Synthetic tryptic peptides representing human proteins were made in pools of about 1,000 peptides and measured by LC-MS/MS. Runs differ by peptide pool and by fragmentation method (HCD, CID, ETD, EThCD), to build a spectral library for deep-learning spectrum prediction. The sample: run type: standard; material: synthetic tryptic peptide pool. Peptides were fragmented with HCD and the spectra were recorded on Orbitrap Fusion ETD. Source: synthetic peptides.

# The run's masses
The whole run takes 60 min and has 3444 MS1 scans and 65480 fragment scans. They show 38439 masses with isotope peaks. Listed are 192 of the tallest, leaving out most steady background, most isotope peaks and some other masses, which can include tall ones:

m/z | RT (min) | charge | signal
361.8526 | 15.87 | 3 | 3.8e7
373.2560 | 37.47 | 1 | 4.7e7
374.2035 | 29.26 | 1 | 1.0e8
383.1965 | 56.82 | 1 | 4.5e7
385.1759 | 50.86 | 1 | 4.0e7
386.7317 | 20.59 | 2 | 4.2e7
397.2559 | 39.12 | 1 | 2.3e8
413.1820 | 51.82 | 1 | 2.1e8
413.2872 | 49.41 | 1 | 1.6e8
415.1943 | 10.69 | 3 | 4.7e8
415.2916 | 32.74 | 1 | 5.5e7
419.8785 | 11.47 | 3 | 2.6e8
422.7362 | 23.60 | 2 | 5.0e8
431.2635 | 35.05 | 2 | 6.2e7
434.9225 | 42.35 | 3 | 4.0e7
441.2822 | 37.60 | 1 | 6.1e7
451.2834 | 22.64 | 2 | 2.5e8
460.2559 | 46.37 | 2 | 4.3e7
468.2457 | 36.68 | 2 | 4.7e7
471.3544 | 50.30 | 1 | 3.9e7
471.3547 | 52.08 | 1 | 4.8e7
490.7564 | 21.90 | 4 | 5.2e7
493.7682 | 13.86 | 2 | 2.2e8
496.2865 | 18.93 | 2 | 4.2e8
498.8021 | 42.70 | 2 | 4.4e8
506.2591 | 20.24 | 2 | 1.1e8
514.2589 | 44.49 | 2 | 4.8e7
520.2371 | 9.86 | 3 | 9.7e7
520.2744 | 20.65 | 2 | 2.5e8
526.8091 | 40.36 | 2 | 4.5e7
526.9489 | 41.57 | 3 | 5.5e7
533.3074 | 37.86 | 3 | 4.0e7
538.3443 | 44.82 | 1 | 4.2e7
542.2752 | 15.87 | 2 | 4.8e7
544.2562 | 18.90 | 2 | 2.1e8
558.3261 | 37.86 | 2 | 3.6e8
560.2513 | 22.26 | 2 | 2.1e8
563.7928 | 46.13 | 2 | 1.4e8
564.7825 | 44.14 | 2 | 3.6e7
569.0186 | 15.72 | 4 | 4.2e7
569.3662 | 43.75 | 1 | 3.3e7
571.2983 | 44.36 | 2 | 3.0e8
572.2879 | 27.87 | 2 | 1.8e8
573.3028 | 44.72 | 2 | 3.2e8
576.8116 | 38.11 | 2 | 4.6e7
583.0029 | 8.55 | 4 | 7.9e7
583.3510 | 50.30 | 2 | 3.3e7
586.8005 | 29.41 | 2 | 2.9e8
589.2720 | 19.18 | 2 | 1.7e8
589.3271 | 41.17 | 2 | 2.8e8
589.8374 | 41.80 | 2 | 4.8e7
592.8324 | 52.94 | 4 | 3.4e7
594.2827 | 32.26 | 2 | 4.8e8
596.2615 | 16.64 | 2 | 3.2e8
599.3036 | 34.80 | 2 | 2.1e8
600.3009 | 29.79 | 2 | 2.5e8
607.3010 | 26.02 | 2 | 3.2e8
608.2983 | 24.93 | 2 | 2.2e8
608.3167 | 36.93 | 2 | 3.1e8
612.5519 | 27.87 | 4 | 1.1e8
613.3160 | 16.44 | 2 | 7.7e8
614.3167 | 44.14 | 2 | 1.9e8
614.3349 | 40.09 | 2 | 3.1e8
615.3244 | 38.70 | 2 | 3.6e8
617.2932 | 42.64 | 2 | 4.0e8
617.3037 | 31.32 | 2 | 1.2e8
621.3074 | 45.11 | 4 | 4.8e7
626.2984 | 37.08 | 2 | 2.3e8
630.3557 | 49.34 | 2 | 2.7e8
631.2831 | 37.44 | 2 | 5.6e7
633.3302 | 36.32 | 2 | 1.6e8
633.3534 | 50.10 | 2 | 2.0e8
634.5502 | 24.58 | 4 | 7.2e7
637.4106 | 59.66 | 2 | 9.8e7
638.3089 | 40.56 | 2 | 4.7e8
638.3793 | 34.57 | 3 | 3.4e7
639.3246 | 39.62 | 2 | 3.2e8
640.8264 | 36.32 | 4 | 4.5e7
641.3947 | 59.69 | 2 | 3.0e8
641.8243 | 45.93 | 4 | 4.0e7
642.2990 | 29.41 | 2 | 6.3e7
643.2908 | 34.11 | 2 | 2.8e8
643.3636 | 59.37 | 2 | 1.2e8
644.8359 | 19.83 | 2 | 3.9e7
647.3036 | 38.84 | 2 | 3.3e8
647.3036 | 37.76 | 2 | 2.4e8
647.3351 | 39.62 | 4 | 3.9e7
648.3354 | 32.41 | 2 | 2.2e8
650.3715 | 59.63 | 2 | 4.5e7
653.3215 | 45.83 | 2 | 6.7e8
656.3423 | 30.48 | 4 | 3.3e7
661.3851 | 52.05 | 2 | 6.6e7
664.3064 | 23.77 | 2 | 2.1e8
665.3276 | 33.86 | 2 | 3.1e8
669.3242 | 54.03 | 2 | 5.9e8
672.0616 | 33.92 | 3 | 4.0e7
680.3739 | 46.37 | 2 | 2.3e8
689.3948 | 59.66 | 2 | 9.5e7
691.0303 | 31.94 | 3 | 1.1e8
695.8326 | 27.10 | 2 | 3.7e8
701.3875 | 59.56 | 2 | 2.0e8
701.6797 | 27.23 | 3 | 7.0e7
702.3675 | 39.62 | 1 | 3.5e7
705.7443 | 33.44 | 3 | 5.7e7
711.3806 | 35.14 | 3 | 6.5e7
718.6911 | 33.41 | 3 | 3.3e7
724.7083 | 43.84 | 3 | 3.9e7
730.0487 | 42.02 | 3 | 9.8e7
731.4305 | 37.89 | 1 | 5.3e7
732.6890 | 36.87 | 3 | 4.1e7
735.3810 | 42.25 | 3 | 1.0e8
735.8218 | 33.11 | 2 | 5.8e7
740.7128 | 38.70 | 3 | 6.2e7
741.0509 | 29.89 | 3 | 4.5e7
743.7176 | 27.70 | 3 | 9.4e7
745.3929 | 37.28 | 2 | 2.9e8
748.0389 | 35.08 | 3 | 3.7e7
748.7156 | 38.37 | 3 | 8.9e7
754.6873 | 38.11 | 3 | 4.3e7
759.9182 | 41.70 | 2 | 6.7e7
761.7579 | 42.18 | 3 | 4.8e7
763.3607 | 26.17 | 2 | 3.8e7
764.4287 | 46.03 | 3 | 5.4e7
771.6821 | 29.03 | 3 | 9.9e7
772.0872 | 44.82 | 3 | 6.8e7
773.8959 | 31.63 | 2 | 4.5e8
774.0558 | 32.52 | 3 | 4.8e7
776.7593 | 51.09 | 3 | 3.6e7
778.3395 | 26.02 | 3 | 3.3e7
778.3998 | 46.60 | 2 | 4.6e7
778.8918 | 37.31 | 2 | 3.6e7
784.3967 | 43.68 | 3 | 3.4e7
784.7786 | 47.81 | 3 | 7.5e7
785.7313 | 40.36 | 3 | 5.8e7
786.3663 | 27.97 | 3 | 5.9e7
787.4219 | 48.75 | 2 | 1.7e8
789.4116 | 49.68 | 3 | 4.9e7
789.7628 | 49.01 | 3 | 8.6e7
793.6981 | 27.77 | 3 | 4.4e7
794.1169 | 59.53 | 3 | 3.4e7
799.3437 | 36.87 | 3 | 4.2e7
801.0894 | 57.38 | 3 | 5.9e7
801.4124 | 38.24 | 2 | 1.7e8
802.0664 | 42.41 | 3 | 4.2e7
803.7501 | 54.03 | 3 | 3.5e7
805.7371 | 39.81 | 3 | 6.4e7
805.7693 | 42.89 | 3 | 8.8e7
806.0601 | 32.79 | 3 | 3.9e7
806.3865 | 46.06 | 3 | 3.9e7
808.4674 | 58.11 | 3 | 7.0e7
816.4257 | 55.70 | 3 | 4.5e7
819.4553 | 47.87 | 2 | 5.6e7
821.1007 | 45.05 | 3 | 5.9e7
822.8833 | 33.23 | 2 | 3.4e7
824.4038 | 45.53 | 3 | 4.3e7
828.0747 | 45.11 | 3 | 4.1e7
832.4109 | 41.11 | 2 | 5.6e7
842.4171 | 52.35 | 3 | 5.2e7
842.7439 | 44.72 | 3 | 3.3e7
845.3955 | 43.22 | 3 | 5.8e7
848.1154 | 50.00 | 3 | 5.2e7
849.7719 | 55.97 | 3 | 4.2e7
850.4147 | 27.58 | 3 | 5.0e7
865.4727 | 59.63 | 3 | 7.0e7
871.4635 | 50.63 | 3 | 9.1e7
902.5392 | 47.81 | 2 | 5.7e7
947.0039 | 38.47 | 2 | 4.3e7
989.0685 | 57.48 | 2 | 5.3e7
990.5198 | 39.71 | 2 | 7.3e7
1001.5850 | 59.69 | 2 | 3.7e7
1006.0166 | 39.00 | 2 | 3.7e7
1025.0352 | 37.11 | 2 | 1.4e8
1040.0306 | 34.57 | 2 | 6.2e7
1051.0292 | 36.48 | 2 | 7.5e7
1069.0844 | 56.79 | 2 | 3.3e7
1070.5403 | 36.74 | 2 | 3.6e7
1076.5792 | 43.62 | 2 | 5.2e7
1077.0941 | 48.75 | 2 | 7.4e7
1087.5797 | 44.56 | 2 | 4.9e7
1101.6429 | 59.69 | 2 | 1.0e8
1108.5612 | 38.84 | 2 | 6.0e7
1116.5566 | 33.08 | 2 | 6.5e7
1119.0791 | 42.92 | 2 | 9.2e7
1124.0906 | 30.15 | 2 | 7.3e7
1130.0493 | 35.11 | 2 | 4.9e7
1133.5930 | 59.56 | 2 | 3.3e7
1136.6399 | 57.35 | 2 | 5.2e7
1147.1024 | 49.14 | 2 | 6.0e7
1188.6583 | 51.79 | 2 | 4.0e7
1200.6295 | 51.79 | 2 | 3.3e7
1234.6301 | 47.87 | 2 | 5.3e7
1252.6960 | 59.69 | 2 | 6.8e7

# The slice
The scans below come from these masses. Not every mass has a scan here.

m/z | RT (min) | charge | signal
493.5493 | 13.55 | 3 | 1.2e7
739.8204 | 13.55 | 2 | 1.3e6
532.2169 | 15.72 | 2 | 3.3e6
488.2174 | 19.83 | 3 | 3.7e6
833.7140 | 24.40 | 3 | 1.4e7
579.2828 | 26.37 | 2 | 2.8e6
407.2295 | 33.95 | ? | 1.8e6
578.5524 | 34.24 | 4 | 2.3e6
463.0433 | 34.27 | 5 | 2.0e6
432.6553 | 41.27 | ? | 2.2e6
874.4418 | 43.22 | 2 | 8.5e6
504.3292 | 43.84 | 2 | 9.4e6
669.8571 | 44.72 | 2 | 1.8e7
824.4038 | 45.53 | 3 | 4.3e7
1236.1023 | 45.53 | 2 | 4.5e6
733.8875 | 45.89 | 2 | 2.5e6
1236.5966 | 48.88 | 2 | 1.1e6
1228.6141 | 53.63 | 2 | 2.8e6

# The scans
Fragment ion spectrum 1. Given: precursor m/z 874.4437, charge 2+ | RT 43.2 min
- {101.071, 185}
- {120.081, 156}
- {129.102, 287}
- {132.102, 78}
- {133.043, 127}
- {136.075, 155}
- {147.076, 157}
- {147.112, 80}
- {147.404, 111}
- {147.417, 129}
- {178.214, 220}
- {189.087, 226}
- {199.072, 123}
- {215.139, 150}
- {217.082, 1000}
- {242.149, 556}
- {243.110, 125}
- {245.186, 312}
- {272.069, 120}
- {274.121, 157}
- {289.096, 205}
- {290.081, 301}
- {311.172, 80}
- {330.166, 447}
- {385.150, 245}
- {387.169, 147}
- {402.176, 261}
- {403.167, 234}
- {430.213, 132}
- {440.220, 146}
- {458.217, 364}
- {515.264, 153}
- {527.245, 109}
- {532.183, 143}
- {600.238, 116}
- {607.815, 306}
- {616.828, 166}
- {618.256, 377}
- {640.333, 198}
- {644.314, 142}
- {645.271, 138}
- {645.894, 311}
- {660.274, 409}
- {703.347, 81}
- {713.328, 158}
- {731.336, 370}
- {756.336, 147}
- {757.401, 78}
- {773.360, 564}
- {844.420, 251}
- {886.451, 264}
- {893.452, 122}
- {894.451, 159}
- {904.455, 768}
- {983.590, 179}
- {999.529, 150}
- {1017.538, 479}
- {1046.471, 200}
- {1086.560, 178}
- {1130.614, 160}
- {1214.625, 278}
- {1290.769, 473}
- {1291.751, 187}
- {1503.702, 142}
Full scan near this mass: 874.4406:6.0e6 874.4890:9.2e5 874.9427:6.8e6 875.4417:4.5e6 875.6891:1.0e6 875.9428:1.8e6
Ions assigned:
- imm(Q), 101.071
- y1, 132.102
- imm(C(cam)), 133.043
- a2, 189.087
- b2-18, 199.072
- b2, 217.082
- int(IQ), 242.149
- int(NQ), 243.110
- y2, 245.186
- int(C[Carbamidomethyl]E-18), 272.069
- int(C[Carbamidomethyl]I), 274.121
- int(QC[Carbamidomethyl]), 289.096
- int(C[Carbamidomethyl]E), 290.081
- b3, 330.166
- int(C[Carbamidomethyl]EL-18), 385.150
- int(IQC[Carbamidomethyl]), 402.176
- int(C[Carbamidomethyl]EL), 403.167
- b4-18, 440.220
- b4, 458.217
- int(IQC[Carbamidomethyl]I), 515.264
- int(NQC[Carbamidomethyl]E), 532.183
- b5-18, 600.238
- b10^2, 607.815
- b5, 618.256
- y5-18, 644.314
- a6, 703.347
- b6-18, 713.328
- b6, 731.336
- y12-18^2, 757.401
- b7, 844.420
- y7-18, 886.451
- y7, 904.455
- y8-18, 999.529
- y8, 1017.538
- b9, 1086.560
- y9, 1130.614
- b10, 1214.625
- b12, 1503.702
Leading candidate: SEIQC[Carbamidomethyl]IIKNQC[Carbamidomethyl]ELL - confident

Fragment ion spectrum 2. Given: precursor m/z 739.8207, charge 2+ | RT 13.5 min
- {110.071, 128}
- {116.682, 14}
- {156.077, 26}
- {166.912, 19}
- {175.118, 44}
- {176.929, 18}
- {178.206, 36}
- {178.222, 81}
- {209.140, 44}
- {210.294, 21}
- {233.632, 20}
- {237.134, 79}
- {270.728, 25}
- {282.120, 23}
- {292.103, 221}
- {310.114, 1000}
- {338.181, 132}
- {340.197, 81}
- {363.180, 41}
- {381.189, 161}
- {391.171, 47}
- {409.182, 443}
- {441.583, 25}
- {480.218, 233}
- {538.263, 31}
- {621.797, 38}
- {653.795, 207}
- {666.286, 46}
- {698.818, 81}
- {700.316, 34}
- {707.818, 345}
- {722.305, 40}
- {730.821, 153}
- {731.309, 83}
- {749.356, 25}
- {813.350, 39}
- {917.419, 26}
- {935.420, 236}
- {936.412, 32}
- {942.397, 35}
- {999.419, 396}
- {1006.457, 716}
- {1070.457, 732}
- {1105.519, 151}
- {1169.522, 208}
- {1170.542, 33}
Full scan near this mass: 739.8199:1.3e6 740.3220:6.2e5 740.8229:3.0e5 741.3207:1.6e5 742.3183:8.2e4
Ions assigned:
- imm(H), 110.071
- y1, 175.118
- int(HV-28), 209.140
- int(HV), 237.134
- a3, 282.120
- b3-18, 292.103
- b3, 310.114
- y2, 338.181
- a4, 381.189
- b4-18, 391.171
- b4, 409.182
- b5, 480.218
- y4, 538.263
- y11-64^2, 621.797
- y11^2, 653.795
- b7, 666.286
- parent-64^2, 707.818
- parent-18^2, 730.821
- parent-17^2, 731.309
- y6-64, 749.356
- y6, 813.350
- y8-64, 935.420
- y8-64 13C, 936.412
- y7, 942.397
- y8, 999.419
- y9-64, 1006.457
- y9, 1070.457
- y10-64, 1105.519
- y10, 1169.522
- y10 13C, 1170.542
Leading candidate: GDHVAGEQM[Oxidation]AEYR - confident

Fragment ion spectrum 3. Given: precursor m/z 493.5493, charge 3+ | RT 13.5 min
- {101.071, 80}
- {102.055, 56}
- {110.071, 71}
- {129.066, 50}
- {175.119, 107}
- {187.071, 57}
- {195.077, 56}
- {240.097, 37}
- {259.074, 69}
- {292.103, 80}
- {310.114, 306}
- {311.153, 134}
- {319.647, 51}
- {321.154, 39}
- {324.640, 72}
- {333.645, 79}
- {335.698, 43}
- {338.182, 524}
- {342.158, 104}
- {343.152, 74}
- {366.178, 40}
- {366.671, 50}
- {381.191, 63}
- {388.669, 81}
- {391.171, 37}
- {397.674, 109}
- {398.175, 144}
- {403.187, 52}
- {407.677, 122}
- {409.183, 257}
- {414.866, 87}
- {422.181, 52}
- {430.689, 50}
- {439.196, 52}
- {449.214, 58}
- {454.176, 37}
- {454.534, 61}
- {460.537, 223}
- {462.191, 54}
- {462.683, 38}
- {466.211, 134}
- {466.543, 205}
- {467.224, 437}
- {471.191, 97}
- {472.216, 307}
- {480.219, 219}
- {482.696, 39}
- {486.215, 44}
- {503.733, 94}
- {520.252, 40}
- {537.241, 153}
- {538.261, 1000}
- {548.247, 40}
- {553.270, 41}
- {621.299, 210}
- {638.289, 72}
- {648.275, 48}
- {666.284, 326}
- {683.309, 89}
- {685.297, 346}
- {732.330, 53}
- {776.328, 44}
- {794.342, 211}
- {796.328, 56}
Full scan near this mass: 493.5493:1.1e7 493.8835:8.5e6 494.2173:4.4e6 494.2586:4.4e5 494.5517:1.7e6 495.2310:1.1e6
The same neutral mass as scan 2, in a different charge state and at about the same time. Recurring here: that scan's b3, b4, b5, b7, y1, y2 and y4.
Ions assigned:
- imm(Q), 101.071
- imm(E), 102.055
- imm(H), 110.071
- int(AG), 129.066
- y1, 175.119
- int(GE), 187.071
- b3-18, 292.103
- b3, 310.114
- y5-64^2, 311.153
- y2-17, 321.154
- b7-18^2, 324.640
- b7^2, 333.645
- y2, 338.182
- y5^2, 343.152
- a4, 381.191
- b8-18^2, 388.669
- b4-18, 391.171
- b8^2, 397.674
- y6-18^2, 398.175
- b4, 409.183
- y3-18, 449.214
- b9-17^2, 462.683
- y3, 467.224
- b9^2, 471.191
- parent-64^3, 472.216
- b5, 480.219
- y4-18, 520.252
- b6, 537.241
- y4, 538.261
- y5-64, 621.299
- a7, 638.289
- b7-18, 648.275
- b7, 666.284
- y5, 685.297
- b8-18, 776.328
- b8, 794.342
- y6-17, 796.328
Leading candidate: GDHVAGEQM[Oxidation]AEYR - confident

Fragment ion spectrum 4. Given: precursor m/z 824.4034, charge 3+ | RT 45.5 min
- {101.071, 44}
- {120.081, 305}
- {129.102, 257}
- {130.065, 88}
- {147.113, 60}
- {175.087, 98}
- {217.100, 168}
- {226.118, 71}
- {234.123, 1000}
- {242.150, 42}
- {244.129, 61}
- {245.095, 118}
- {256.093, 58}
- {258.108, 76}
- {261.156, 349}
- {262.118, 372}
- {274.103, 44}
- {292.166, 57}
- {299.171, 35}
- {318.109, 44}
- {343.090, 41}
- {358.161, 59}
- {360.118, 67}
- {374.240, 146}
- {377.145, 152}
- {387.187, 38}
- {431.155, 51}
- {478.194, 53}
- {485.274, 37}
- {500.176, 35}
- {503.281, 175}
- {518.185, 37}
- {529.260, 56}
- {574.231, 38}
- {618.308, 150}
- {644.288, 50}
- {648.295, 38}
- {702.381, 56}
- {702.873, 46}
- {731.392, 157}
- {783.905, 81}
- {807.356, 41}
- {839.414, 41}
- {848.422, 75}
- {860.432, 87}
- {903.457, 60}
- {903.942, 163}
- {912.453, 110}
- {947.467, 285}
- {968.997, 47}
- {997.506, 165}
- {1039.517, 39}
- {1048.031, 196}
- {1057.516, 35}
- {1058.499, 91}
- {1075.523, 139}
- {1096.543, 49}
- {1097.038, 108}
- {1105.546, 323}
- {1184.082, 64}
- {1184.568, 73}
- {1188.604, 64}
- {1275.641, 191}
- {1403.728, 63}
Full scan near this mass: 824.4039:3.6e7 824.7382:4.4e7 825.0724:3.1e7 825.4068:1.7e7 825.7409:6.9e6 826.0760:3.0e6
Ions assigned:
- imm(Q), 101.071
- imm(F), 120.081
- y1-18, 129.102
- y1, 147.113
- a2, 234.123
- int(LQ), 242.150
- y2-17, 244.129
- b2-17, 245.095
- int(DTG-18), 256.093
- int(QE), 258.108
- y2, 261.156
- b2, 262.118
- int(DTG), 274.103
- int(YK), 292.166
- int(GLQ), 299.171
- int(ELD), 358.161
- b3-17, 360.118
- y3, 374.240
- b3, 377.145
- int(DTGL), 387.187
- b4, 478.194
- y4-18, 485.274
- y4, 503.281
- b5-17, 518.185
- y9-18^2, 529.260
- y5, 618.308
- b6, 648.295
- y6, 731.392
- y13^2, 783.905
- y14-18^2, 839.414
- y14^2, 848.422
- y7, 860.432
- y15-18^2, 903.457
- y15-17^2, 903.942
- y15^2, 912.453
- y8, 947.467
- y16^2, 968.997
- y17^2, 997.506
- y18-17^2, 1039.517
- y18^2, 1048.031
- y9-18, 1057.516
- y9-17, 1058.499
- y9, 1075.523
- y19-18^2, 1096.543
- y19-18^2 13C, 1097.038
- y19^2, 1105.546
- y10, 1188.604
- y11, 1275.641
- y12, 1403.728
Leading candidate: NFDTGLQEYKSLQSELDEINK - confident

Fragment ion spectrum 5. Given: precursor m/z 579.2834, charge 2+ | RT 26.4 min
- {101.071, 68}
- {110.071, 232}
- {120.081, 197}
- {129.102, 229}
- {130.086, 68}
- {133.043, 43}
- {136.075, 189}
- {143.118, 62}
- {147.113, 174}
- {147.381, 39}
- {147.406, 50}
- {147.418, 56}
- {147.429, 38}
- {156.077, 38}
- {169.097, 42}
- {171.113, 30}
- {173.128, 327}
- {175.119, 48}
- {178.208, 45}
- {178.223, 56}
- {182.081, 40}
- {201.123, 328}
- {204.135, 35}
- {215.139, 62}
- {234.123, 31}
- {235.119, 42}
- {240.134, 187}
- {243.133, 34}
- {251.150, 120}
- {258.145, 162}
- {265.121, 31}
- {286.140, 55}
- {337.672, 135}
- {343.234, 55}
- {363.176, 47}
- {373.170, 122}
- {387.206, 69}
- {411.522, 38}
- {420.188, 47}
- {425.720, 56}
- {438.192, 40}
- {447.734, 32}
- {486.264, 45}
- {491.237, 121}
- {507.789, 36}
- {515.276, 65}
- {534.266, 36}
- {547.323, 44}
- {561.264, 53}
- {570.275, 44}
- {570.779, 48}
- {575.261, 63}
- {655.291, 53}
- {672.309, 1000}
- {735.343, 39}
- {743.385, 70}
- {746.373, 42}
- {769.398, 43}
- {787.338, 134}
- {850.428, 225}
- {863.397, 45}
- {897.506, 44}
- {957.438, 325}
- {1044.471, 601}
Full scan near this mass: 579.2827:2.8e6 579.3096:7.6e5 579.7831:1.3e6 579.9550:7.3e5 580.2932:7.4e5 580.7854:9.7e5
Ions assigned:
- imm(Q), 101.071
- imm(H), 110.071
- imm(Y), 136.075
- int(GL-28), 143.118
- int(GL), 171.113
- a2, 173.128
- y1, 182.081
- b2, 201.123
- int(PH), 235.119
- b3-18, 240.134
- b3, 258.145
- int(GLD), 286.140
- int(PHQ), 363.176
- int(SGLD), 373.170
- y3-18, 420.188
- y3, 438.192
- b5, 486.264
- int(PHQQ), 491.237
- parent-18^2, 570.275
- parent-17^2, 570.779
- y4, 575.261
- y5-17, 655.291
- y5, 672.309
- y6, 787.338
- y8, 957.438
- y9, 1044.471
Leading candidate: ISGLDPHQQY - confident

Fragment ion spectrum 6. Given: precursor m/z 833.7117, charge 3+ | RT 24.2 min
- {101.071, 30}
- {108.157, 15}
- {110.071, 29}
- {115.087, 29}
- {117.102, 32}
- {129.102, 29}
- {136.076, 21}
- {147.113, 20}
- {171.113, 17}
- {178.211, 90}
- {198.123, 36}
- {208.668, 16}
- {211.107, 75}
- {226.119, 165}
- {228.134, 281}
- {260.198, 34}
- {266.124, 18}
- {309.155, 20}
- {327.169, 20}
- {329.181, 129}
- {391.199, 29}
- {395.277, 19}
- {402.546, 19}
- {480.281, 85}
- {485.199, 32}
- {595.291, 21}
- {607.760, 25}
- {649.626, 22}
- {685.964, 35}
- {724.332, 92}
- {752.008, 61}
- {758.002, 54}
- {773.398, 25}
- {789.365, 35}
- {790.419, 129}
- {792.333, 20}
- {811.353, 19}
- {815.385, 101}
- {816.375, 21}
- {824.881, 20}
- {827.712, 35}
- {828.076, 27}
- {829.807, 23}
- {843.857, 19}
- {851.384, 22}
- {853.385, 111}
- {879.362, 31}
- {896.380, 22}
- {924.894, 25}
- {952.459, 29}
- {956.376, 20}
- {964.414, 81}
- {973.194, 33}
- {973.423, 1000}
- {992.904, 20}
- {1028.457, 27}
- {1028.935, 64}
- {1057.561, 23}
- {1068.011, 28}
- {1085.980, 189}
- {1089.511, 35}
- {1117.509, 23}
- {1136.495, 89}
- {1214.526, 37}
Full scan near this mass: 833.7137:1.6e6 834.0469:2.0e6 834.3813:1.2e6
Ions assigned:
- imm(Q), 101.071
- imm(H), 110.071
- y1-18, 129.102
- imm(Y), 136.076
- y1, 147.113
- int(PQ-28), 198.123
- b2-17, 211.107
- int(PQ), 226.119
- b2, 228.134
- y2, 260.198
- int(QTP-18), 309.155
- int(QTP), 327.169
- b3, 329.181
- y4, 480.281
- int(PGTND), 485.199
- y5, 595.291
- y6, 724.332
- y20^3, 758.002
- parent-18^3, 827.712
- y7, 853.385
- y15^2, 896.380
- y16^2, 924.894
- y8, 952.459
- y17-18^2, 964.414
- y17^2, 973.423
- y18-18^2, 1028.457
- y18-17^2, 1028.935
- y19^2, 1085.980
- y9, 1089.511
- y20^2, 1136.495
Leading candidate: VQTPQPGTNDENEHVEEDGYIK - confident

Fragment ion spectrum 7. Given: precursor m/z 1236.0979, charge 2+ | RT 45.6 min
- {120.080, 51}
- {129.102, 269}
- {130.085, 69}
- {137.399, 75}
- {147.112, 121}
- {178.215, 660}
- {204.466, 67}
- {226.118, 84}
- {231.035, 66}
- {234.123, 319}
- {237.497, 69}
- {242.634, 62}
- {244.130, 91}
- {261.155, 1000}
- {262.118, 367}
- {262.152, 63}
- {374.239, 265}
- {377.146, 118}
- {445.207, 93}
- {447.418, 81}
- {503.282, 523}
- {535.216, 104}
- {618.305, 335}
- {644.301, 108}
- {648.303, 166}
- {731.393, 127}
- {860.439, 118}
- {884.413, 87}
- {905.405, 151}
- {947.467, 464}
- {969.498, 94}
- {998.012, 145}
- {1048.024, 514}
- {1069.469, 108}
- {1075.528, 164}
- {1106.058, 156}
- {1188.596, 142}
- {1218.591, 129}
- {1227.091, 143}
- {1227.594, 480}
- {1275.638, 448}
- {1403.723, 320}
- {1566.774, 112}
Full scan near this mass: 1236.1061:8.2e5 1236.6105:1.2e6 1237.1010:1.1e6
The same neutral mass as scan 4, in a different charge state and at about the same time. Recurring here: that scan's y6, y7, y8, y9, y10, y11, y12 and y18^2.
Ions assigned:
- imm(F), 120.080
- y1-18, 129.102
- y1-17, 130.085
- y1, 147.112
- a2, 234.123
- y2-17, 244.130
- y2, 261.155
- b2, 262.118
- y3, 374.239
- b3, 377.146
- y4, 503.282
- b5, 535.216
- y5, 618.305
- b6, 648.303
- y6, 731.393
- y7, 860.439
- b8, 905.405
- y8, 947.467
- y18^2, 1048.024
- y9, 1075.528
- y10, 1188.596
- parent-18^2, 1227.091
- parent-17^2, 1227.594
- y11, 1275.638
- y12, 1403.723
- y13, 1566.774
Leading candidate: NFDTGLQEYKSLQSELDEINK - confident

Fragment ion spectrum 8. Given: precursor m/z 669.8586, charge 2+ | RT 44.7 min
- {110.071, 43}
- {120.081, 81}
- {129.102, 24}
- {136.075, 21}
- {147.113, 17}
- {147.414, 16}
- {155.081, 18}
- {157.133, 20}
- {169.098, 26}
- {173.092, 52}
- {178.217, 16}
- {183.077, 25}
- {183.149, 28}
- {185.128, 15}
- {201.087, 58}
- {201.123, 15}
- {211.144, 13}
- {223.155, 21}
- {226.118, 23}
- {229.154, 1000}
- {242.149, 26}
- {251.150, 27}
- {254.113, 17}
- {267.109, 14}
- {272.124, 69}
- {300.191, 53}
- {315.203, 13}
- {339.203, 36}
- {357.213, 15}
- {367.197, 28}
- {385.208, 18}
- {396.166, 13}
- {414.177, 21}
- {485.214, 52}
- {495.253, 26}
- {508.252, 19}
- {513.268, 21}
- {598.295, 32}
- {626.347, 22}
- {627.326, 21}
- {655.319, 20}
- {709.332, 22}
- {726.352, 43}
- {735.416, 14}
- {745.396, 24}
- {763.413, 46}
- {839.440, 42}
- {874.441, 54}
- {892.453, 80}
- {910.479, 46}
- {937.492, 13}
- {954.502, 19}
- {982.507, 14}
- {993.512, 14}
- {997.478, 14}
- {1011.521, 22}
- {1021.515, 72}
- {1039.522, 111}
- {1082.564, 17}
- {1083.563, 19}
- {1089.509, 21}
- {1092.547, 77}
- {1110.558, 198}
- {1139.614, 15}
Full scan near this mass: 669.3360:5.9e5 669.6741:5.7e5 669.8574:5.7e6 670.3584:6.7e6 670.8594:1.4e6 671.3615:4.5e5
Ions assigned:
- imm(H), 110.071
- imm(F), 120.081
- int(AI-28), 157.133
- int(AP), 169.098
- a2, 173.092
- b2-18, 183.077
- int(AI), 185.128
- b2, 201.087
- y2-18, 211.144
- int(LH-28), 223.155
- y2, 229.154
- int(IQ), 242.149
- int(LH), 251.150
- b3-18, 254.113
- int(HE), 267.109
- b3, 272.124
- y3, 300.191
- a4, 357.213
- b4-18, 367.197
- b4, 385.208
- int(HEF-18), 396.166
- int(HEF), 414.177
- int(HEFA), 485.214
- b5-18, 495.253
- int(QLHE), 508.252
- b5, 513.268
- b6, 626.347
- a7, 735.416
- b7-18, 745.396
- b7, 763.413
- b8-18, 874.441
- b8, 892.453
- y8, 954.502
- a9, 1011.521
- b9-18, 1021.515
- b9, 1039.522
- a10, 1082.564
- a10 13C, 1083.563
- b10-18, 1092.547
- b10, 1110.558
Leading candidate: EAAIQLHEFAPL - confident

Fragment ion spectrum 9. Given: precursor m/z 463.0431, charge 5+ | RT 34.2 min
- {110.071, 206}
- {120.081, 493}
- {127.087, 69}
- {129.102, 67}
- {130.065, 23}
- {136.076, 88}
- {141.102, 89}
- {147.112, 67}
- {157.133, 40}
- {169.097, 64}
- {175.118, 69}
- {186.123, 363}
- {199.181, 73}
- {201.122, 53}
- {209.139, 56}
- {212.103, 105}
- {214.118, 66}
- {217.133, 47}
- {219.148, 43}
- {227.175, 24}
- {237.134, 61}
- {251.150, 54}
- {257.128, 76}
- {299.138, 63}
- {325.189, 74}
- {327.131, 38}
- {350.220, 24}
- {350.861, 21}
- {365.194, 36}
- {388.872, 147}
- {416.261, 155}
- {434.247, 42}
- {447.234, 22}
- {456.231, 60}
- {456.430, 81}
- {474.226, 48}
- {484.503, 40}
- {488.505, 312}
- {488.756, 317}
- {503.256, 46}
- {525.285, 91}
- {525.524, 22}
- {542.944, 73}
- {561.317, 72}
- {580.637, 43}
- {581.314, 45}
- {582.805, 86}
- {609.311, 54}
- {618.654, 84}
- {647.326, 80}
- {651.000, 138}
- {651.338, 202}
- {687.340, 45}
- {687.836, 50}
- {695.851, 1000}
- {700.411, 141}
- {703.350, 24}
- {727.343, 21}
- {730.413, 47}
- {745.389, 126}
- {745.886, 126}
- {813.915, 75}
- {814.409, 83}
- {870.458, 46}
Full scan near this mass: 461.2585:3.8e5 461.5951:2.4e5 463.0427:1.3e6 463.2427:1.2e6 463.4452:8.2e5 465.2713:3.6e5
Ions assigned:
- imm(H), 110.071
- imm(F), 120.081
- y1, 175.118
- a2, 186.123
- int(HV-28), 209.139
- int(PN), 212.103
- b2, 214.118
- int(HV), 237.134
- int(LH), 251.150
- int(PNL), 325.189
- int(LHV), 350.220
- int(NLH), 365.194
- y10^3, 388.872
- y4, 416.261
- y8^2, 447.234
- y9^2, 525.285
- y14^3, 542.944
- int(PNLHV), 561.317
- y15^3, 580.637
- y10^2, 582.805
- y16^3, 618.654
- y11^2, 647.326
- y17^3, 651.000
- y17^3 13C, 651.338
- y12-17^2, 687.340
- y12-17^2 13C, 687.836
- y12^2, 695.851
- y13^2, 745.389
- y13^2 13C, 745.886
- y14^2, 813.915
- y14^2 13C, 814.409
- y15^2, 870.458
Leading candidate: NVFPNLHVPEDRPGWHGAIR - confident

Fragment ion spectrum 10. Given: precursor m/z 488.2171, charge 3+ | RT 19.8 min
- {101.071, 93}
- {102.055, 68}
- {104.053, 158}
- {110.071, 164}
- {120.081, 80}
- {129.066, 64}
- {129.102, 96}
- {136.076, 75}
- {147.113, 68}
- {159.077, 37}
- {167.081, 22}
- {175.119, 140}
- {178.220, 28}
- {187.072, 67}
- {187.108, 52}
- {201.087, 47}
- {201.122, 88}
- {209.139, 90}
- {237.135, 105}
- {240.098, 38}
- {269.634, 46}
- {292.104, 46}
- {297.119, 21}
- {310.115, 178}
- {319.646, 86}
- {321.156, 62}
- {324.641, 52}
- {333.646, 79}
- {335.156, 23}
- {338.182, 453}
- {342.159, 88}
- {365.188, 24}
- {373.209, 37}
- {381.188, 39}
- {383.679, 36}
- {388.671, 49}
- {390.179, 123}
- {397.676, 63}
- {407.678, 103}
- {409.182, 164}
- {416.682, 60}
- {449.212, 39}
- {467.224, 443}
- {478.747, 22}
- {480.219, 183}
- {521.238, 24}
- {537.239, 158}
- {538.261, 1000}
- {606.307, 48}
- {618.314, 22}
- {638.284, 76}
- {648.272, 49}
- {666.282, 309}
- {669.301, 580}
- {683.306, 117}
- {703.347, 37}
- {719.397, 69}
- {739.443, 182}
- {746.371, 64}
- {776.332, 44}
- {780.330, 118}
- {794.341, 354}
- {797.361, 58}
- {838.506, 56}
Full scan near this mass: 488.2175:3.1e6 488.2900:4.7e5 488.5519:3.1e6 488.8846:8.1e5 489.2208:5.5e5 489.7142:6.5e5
Against scan 3, this peptide measures about 16.00 Da lighter. The peaks in common include that scan's b7, b7^2, b8, b8^2, y1, y2, y3 and y4. Shifted by that mass, divided by the ion's charge: scan 3's y5 to 669.301, y5^2 to 335.156.
Ions assigned:
- imm(Q), 101.071
- imm(E), 102.055
- imm(M), 104.053
- imm(H), 110.071
- int(AG), 129.066
- imm(Y), 136.076
- int(GE-28), 159.077
- y1, 175.119
- int(GE), 187.072
- int(AE), 201.087
- int(HV-28), 209.139
- int(HV), 237.135
- y4^2, 269.634
- b3-18, 292.104
- b3, 310.115
- y2-17, 321.156
- b7-18^2, 324.641
- b7^2, 333.646
- y5^2, 335.156
- y2, 338.182
- int(HVAG), 365.188
- a4, 381.188
- b8-18^2, 388.671
- y6-18^2, 390.179
- b8^2, 397.676
- b4, 409.182
- y3-18, 449.212
- y3, 467.224
- b5, 480.219
- y4-17, 521.238
- b6, 537.239
- y4, 538.261
- a7, 638.284
- b7-18, 648.272
- b7, 666.282
- y5, 669.301
- b8-18, 776.332
- y6-17, 780.330
- b8, 794.341
- y6, 797.361
Leading candidate: GDHVAGEQMAEYR - confident

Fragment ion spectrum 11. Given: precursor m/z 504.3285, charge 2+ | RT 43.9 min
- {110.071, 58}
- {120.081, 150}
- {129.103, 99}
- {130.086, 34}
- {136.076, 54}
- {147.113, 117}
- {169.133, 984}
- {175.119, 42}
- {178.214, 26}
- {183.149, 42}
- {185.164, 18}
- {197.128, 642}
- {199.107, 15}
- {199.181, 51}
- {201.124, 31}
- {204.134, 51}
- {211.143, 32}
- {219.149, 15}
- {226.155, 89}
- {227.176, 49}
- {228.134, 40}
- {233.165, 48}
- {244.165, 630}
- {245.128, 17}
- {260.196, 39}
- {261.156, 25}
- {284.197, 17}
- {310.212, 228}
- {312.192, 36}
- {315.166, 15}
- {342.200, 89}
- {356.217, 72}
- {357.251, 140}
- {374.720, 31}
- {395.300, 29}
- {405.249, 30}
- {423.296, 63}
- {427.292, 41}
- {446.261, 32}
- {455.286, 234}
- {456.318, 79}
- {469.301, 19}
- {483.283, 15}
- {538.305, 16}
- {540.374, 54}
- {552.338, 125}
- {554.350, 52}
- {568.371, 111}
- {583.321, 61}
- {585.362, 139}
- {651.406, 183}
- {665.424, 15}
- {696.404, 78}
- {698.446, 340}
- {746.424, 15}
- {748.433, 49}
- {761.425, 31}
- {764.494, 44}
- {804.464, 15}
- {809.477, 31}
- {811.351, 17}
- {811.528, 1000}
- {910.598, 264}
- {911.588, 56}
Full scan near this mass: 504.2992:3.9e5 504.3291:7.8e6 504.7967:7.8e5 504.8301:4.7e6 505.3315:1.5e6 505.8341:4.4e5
Ions assigned:
- y1-18, 129.103
- y1-17, 130.086
- y1, 147.113
- a2, 169.133
- int(LP-28), 183.149
- b2, 197.128
- int(LL-28), 199.181
- int(LP), 211.143
- y2-18, 226.155
- int(LL), 227.176
- y2, 244.165
- b3, 310.212
- int(LEV), 342.200
- int(LLE), 356.217
- y3, 357.251
- a4, 395.300
- b4, 423.296
- int(VLLE), 455.286
- y4, 456.318
- b5, 552.338
- y5, 585.362
- b6, 651.406
- y6, 698.446
- b7, 764.494
- y7, 811.528
- y8, 910.598
- y8 13C, 911.588
Leading candidate: PVLLEVLPK - confident

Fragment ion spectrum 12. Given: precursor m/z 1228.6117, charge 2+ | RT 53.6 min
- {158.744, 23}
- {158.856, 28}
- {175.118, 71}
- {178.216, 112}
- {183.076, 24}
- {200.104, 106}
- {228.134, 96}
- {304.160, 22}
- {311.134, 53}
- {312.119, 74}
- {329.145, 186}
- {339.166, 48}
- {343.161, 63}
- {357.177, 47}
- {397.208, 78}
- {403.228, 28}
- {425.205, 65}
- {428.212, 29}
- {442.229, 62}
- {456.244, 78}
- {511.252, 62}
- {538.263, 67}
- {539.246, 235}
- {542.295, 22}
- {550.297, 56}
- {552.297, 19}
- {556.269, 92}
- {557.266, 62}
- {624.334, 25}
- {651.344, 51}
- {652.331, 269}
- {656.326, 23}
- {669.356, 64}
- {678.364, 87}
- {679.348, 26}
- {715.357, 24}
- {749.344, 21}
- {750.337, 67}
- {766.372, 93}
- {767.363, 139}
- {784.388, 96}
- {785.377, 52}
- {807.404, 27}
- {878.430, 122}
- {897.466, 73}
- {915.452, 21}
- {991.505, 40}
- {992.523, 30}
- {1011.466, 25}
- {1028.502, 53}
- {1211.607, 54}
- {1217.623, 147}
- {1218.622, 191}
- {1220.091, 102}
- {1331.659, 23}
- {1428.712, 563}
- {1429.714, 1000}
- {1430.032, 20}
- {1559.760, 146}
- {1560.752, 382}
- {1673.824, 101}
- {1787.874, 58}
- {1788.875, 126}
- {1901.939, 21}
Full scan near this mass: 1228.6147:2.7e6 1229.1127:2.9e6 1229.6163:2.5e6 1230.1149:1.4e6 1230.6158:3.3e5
Ions assigned:
- y1, 175.118
- b2-17, 183.076
- b2, 200.104
- int(LN), 228.134
- y2, 304.160
- b3-18, 311.134
- b3-17, 312.119
- b3, 329.145
- int(ELN-18), 339.166
- int(NID), 343.161
- int(ELN), 357.177
- y3, 403.228
- b4-17, 425.205
- int(AELN), 428.212
- b4, 442.229
- int(LNID), 456.244
- b5-18, 538.263
- b5-17, 539.246
- y4, 550.297
- b5, 556.269
- b5 13C, 557.266
- b6-18, 651.344
- b6-17, 652.331
- b6, 669.356
- y5, 678.364
- b7-18, 766.372
- b7-17, 767.363
- b7, 784.388
- y6, 807.404
- y7, 878.430
- b8, 897.466
- y8, 991.505
- y8 13C, 992.523
- b9-17, 1011.466
- b9, 1028.502
- y10, 1217.623
- y10 13C, 1218.622
- parent-17^2, 1220.091
- y11, 1331.659
- y12, 1428.712
- y13, 1559.760
- b14-18, 1560.752
- y15, 1787.874
Leading candidate: QAELNIDIMPNPELAEQFVER - confident

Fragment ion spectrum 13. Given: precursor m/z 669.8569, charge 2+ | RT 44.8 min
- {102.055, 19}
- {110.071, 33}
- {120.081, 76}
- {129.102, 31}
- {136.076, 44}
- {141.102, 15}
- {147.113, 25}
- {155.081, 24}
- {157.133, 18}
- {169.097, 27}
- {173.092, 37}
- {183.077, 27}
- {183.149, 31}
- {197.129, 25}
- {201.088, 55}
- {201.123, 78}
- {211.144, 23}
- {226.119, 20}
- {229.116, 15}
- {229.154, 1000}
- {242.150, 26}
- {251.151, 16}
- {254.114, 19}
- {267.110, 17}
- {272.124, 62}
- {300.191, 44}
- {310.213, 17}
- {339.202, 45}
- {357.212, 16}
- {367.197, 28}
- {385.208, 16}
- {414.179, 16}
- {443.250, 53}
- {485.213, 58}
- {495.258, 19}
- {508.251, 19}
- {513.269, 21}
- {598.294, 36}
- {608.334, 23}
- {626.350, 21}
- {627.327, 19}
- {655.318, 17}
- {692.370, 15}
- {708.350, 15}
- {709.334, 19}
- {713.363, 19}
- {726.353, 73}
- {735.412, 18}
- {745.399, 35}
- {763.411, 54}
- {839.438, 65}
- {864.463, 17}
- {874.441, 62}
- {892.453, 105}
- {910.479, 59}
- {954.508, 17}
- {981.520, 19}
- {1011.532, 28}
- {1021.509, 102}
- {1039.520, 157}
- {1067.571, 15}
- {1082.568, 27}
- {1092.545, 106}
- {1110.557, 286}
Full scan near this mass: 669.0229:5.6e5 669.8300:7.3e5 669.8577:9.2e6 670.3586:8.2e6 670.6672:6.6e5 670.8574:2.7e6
The same precursor as scan 8 and at about the same time. Recurring here: scan 8's b6, b7, b8, b9, b10, y2, y3 and y8.
Ions assigned:
- a1, 102.055
- imm(H), 110.071
- imm(F), 120.081
- int(AP-28), 141.102
- int(AP), 169.097
- a2, 173.092
- b2-18, 183.077
- b2, 201.088
- y2-18, 211.144
- y2, 229.154
- int(IQ), 242.150
- int(LH), 251.151
- b3-18, 254.114
- int(HE), 267.110
- b3, 272.124
- y3, 300.191
- a4, 357.212
- b4-18, 367.197
- b4, 385.208
- int(HEF), 414.179
- int(HEFA), 485.213
- b5-18, 495.258
- int(QLHE), 508.251
- b5, 513.269
- b6-18, 608.334
- b6, 626.350
- y6, 713.363
- a7, 735.412
- b7-18, 745.399
- b7, 763.411
- a8, 864.463
- b8-18, 874.441
- b8, 892.453
- y8, 954.508
- a9, 1011.532
- b9-18, 1021.509
- b9, 1039.520
- a10, 1082.568
- b10-18, 1092.545
- b10, 1110.557
Leading candidate: EAAIQLHEFAPL - confident

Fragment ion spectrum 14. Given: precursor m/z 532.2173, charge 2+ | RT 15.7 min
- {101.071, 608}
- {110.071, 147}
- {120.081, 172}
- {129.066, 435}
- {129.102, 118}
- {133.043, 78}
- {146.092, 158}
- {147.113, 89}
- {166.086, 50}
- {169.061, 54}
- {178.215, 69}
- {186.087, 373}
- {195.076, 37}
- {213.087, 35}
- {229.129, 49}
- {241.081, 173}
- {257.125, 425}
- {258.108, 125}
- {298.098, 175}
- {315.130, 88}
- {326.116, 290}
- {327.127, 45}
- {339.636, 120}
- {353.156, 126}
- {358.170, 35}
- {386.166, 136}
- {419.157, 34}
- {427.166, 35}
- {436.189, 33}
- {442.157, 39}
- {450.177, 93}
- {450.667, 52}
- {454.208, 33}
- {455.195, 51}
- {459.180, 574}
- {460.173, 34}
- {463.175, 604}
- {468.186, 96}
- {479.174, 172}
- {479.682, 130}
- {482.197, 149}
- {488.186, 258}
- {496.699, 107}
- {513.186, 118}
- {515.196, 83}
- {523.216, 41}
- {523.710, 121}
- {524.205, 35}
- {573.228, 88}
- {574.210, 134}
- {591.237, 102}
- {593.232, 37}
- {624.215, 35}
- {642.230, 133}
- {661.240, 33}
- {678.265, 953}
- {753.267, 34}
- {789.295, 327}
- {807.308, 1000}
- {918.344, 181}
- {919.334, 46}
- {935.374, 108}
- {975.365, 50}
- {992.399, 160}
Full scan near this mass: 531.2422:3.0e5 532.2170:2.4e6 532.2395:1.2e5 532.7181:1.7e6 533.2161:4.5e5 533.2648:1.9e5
Ions assigned:
- a2, 101.071
- imm(H), 110.071
- imm(F), 120.081
- b2, 129.066
- imm(C(cam)), 133.043
- y1, 166.086
- int(GQ), 186.087
- a3, 229.129
- b3, 257.125
- int(QE), 258.108
- int(HC[Carbamidomethyl]), 298.098
- int(GQE), 315.130
- y2, 326.116
- y5^2, 339.636
- int(SQH), 353.156
- a4, 358.170
- b4, 386.166
- y7-18^2, 459.180
- y3, 463.175
- y7^2, 468.186
- int(ESQH), 482.197
- y8-17^2, 488.186
- y8^2, 496.699
- int(SQHC[Carbamidomethyl]), 513.186
- parent-18^2, 523.216
- parent-17^2, 523.710
- parent-17^2 13C, 524.205
- y4-18, 573.228
- y4-17, 574.210
- y4, 591.237
- y5-17, 661.240
- y5, 678.265
- y6-18, 789.295
- y6, 807.308
- y7-17, 918.344
- y7-17 13C, 919.334
- y7, 935.374
- y8-17, 975.365
- y8, 992.399
Leading candidate: AGQESQHC[Carbamidomethyl]F - confident

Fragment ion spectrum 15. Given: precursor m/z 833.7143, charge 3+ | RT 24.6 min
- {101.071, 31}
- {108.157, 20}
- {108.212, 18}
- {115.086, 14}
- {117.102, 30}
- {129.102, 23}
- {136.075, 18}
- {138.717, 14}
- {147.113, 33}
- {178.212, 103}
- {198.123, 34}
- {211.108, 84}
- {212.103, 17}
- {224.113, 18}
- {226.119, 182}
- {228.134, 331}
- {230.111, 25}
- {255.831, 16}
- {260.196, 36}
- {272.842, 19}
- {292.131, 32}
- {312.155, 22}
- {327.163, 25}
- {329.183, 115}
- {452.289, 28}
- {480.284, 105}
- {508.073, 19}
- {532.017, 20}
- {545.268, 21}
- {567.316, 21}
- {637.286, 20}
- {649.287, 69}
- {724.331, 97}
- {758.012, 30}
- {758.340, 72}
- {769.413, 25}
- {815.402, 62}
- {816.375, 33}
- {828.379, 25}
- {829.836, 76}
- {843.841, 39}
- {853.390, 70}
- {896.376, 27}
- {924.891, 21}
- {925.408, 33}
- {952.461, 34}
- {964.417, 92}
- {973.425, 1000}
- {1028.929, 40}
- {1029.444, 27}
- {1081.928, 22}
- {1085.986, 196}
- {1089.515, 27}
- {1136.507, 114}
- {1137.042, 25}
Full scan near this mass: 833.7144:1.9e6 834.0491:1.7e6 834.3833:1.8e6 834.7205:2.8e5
The same precursor as scan 6 and at about the same time. Shared peaks include scan 6's y8, y9, y15^2, y16^2, y17^2, y19^2, y20^2 and y20^3.
Ions assigned:
- imm(Q), 101.071
- y1-18, 129.102
- imm(Y), 136.075
- y1, 147.113
- int(PQ-28), 198.123
- b2-17, 211.108
- int(QT-18), 212.103
- int(PQ), 226.119
- b2, 228.134
- int(QT), 230.111
- y2, 260.196
- b3-17, 312.155
- int(QTP), 327.163
- b3, 329.183
- y4, 480.284
- y9^2, 545.268
- y19^3, 724.331
- y20^3, 758.012
- y20^3 13C, 758.340
- y7, 853.390
- y15^2, 896.376
- y16^2, 924.891
- y16^2 13C, 925.408
- y8, 952.461
- y17-18^2, 964.417
- y17^2, 973.425
- y18-17^2, 1028.929
- y18-17^2 13C, 1029.444
- y19^2, 1085.986
- y9, 1089.515
- y20^2, 1136.507
Leading candidate: VQTPQPGTNDENEHVEEDGYIK - confident

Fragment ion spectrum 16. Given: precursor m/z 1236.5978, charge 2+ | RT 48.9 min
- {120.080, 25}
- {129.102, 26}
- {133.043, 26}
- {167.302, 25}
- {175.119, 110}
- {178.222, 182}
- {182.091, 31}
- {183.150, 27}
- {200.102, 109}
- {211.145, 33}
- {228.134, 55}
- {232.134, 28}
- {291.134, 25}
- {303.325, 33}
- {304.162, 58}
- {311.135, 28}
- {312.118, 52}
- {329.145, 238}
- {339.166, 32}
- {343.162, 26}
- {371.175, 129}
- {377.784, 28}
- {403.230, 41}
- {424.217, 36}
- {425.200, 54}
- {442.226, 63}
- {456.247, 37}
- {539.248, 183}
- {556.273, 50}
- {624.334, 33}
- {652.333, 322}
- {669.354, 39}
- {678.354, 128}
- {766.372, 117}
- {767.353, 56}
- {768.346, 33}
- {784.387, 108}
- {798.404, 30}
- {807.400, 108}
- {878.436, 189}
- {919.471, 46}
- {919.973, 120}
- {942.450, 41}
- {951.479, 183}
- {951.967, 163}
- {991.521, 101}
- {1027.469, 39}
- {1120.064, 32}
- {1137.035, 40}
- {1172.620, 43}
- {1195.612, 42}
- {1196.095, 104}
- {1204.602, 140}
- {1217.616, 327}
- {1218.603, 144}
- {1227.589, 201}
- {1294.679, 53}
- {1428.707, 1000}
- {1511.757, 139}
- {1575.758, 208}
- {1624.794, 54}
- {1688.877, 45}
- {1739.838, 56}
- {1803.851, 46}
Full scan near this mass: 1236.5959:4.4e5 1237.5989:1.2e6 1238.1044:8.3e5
Relative to scan 12, the neutral mass is about 15.97 Da heavier. Shared peaks include scan 12's y2, y3, y5, y6, y7, y8, y10 and y12. Moved by the same mass: scan 12's y13 to 1575.758, y15 to 1803.851.
Ions assigned:
- imm(F), 120.080
- y1, 175.119
- b2-18, 182.091
- b2, 200.102
- int(LN), 228.134
- y2, 304.162
- b3-18, 311.135
- b3-17, 312.118
- b3, 329.145
- int(NID), 343.162
- y3, 403.230
- b4-18, 424.217
- b4-17, 425.200
- b4, 442.226
- int(LNID), 456.247
- b5-17, 539.248
- b5, 556.273
- b6-17, 652.333
- b6, 669.354
- y5, 678.354
- b7-18, 766.372
- b7-17, 767.353
- b7-17 13C, 768.346
- b7, 784.387
- y6, 807.400
- y7, 878.436
- y8, 991.521
- b9-17, 1027.469
- y19^2, 1137.035
- parent-64^2, 1204.602
- y10, 1217.616
- y10 13C, 1218.603
- parent-18^2, 1227.589
- y12, 1428.707
- y13-64, 1511.757
- y13, 1575.758
- y15-64, 1739.838
- y15, 1803.851
Leading candidate: QAELNIDIM[Oxidation]PNPELAEQFVER - probable

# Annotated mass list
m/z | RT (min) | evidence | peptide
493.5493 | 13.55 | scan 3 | GDHVAGEQM[Oxidation]AEYR
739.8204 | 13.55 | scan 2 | GDHVAGEQM[Oxidation]AEYR
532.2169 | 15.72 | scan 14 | AGQESQHC[Carbamidomethyl]F
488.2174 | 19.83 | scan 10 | GDHVAGEQMAEYR
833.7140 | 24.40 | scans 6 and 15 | VQTPQPGTNDENEHVEEDGYIK
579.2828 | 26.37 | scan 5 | ISGLDPHQQY
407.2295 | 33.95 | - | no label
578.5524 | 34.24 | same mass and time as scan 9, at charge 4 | NVFPNLHVPEDRPGWHGAIR
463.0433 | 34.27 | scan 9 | NVFPNLHVPEDRPGWHGAIR
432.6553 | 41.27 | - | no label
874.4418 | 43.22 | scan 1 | SEIQC[Carbamidomethyl]IIKNQC[Carbamidomethyl]ELL
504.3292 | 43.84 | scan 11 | PVLLEVLPK
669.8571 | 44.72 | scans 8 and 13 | EAAIQLHEFAPL
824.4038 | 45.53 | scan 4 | NFDTGLQEYKSLQSELDEINK
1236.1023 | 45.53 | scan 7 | NFDTGLQEYKSLQSELDEINK
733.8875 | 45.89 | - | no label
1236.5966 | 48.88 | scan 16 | QAELNIDIM[Oxidation]PNPELAEQFVER
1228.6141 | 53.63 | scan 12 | QAELNIDIMPNPELAEQFVER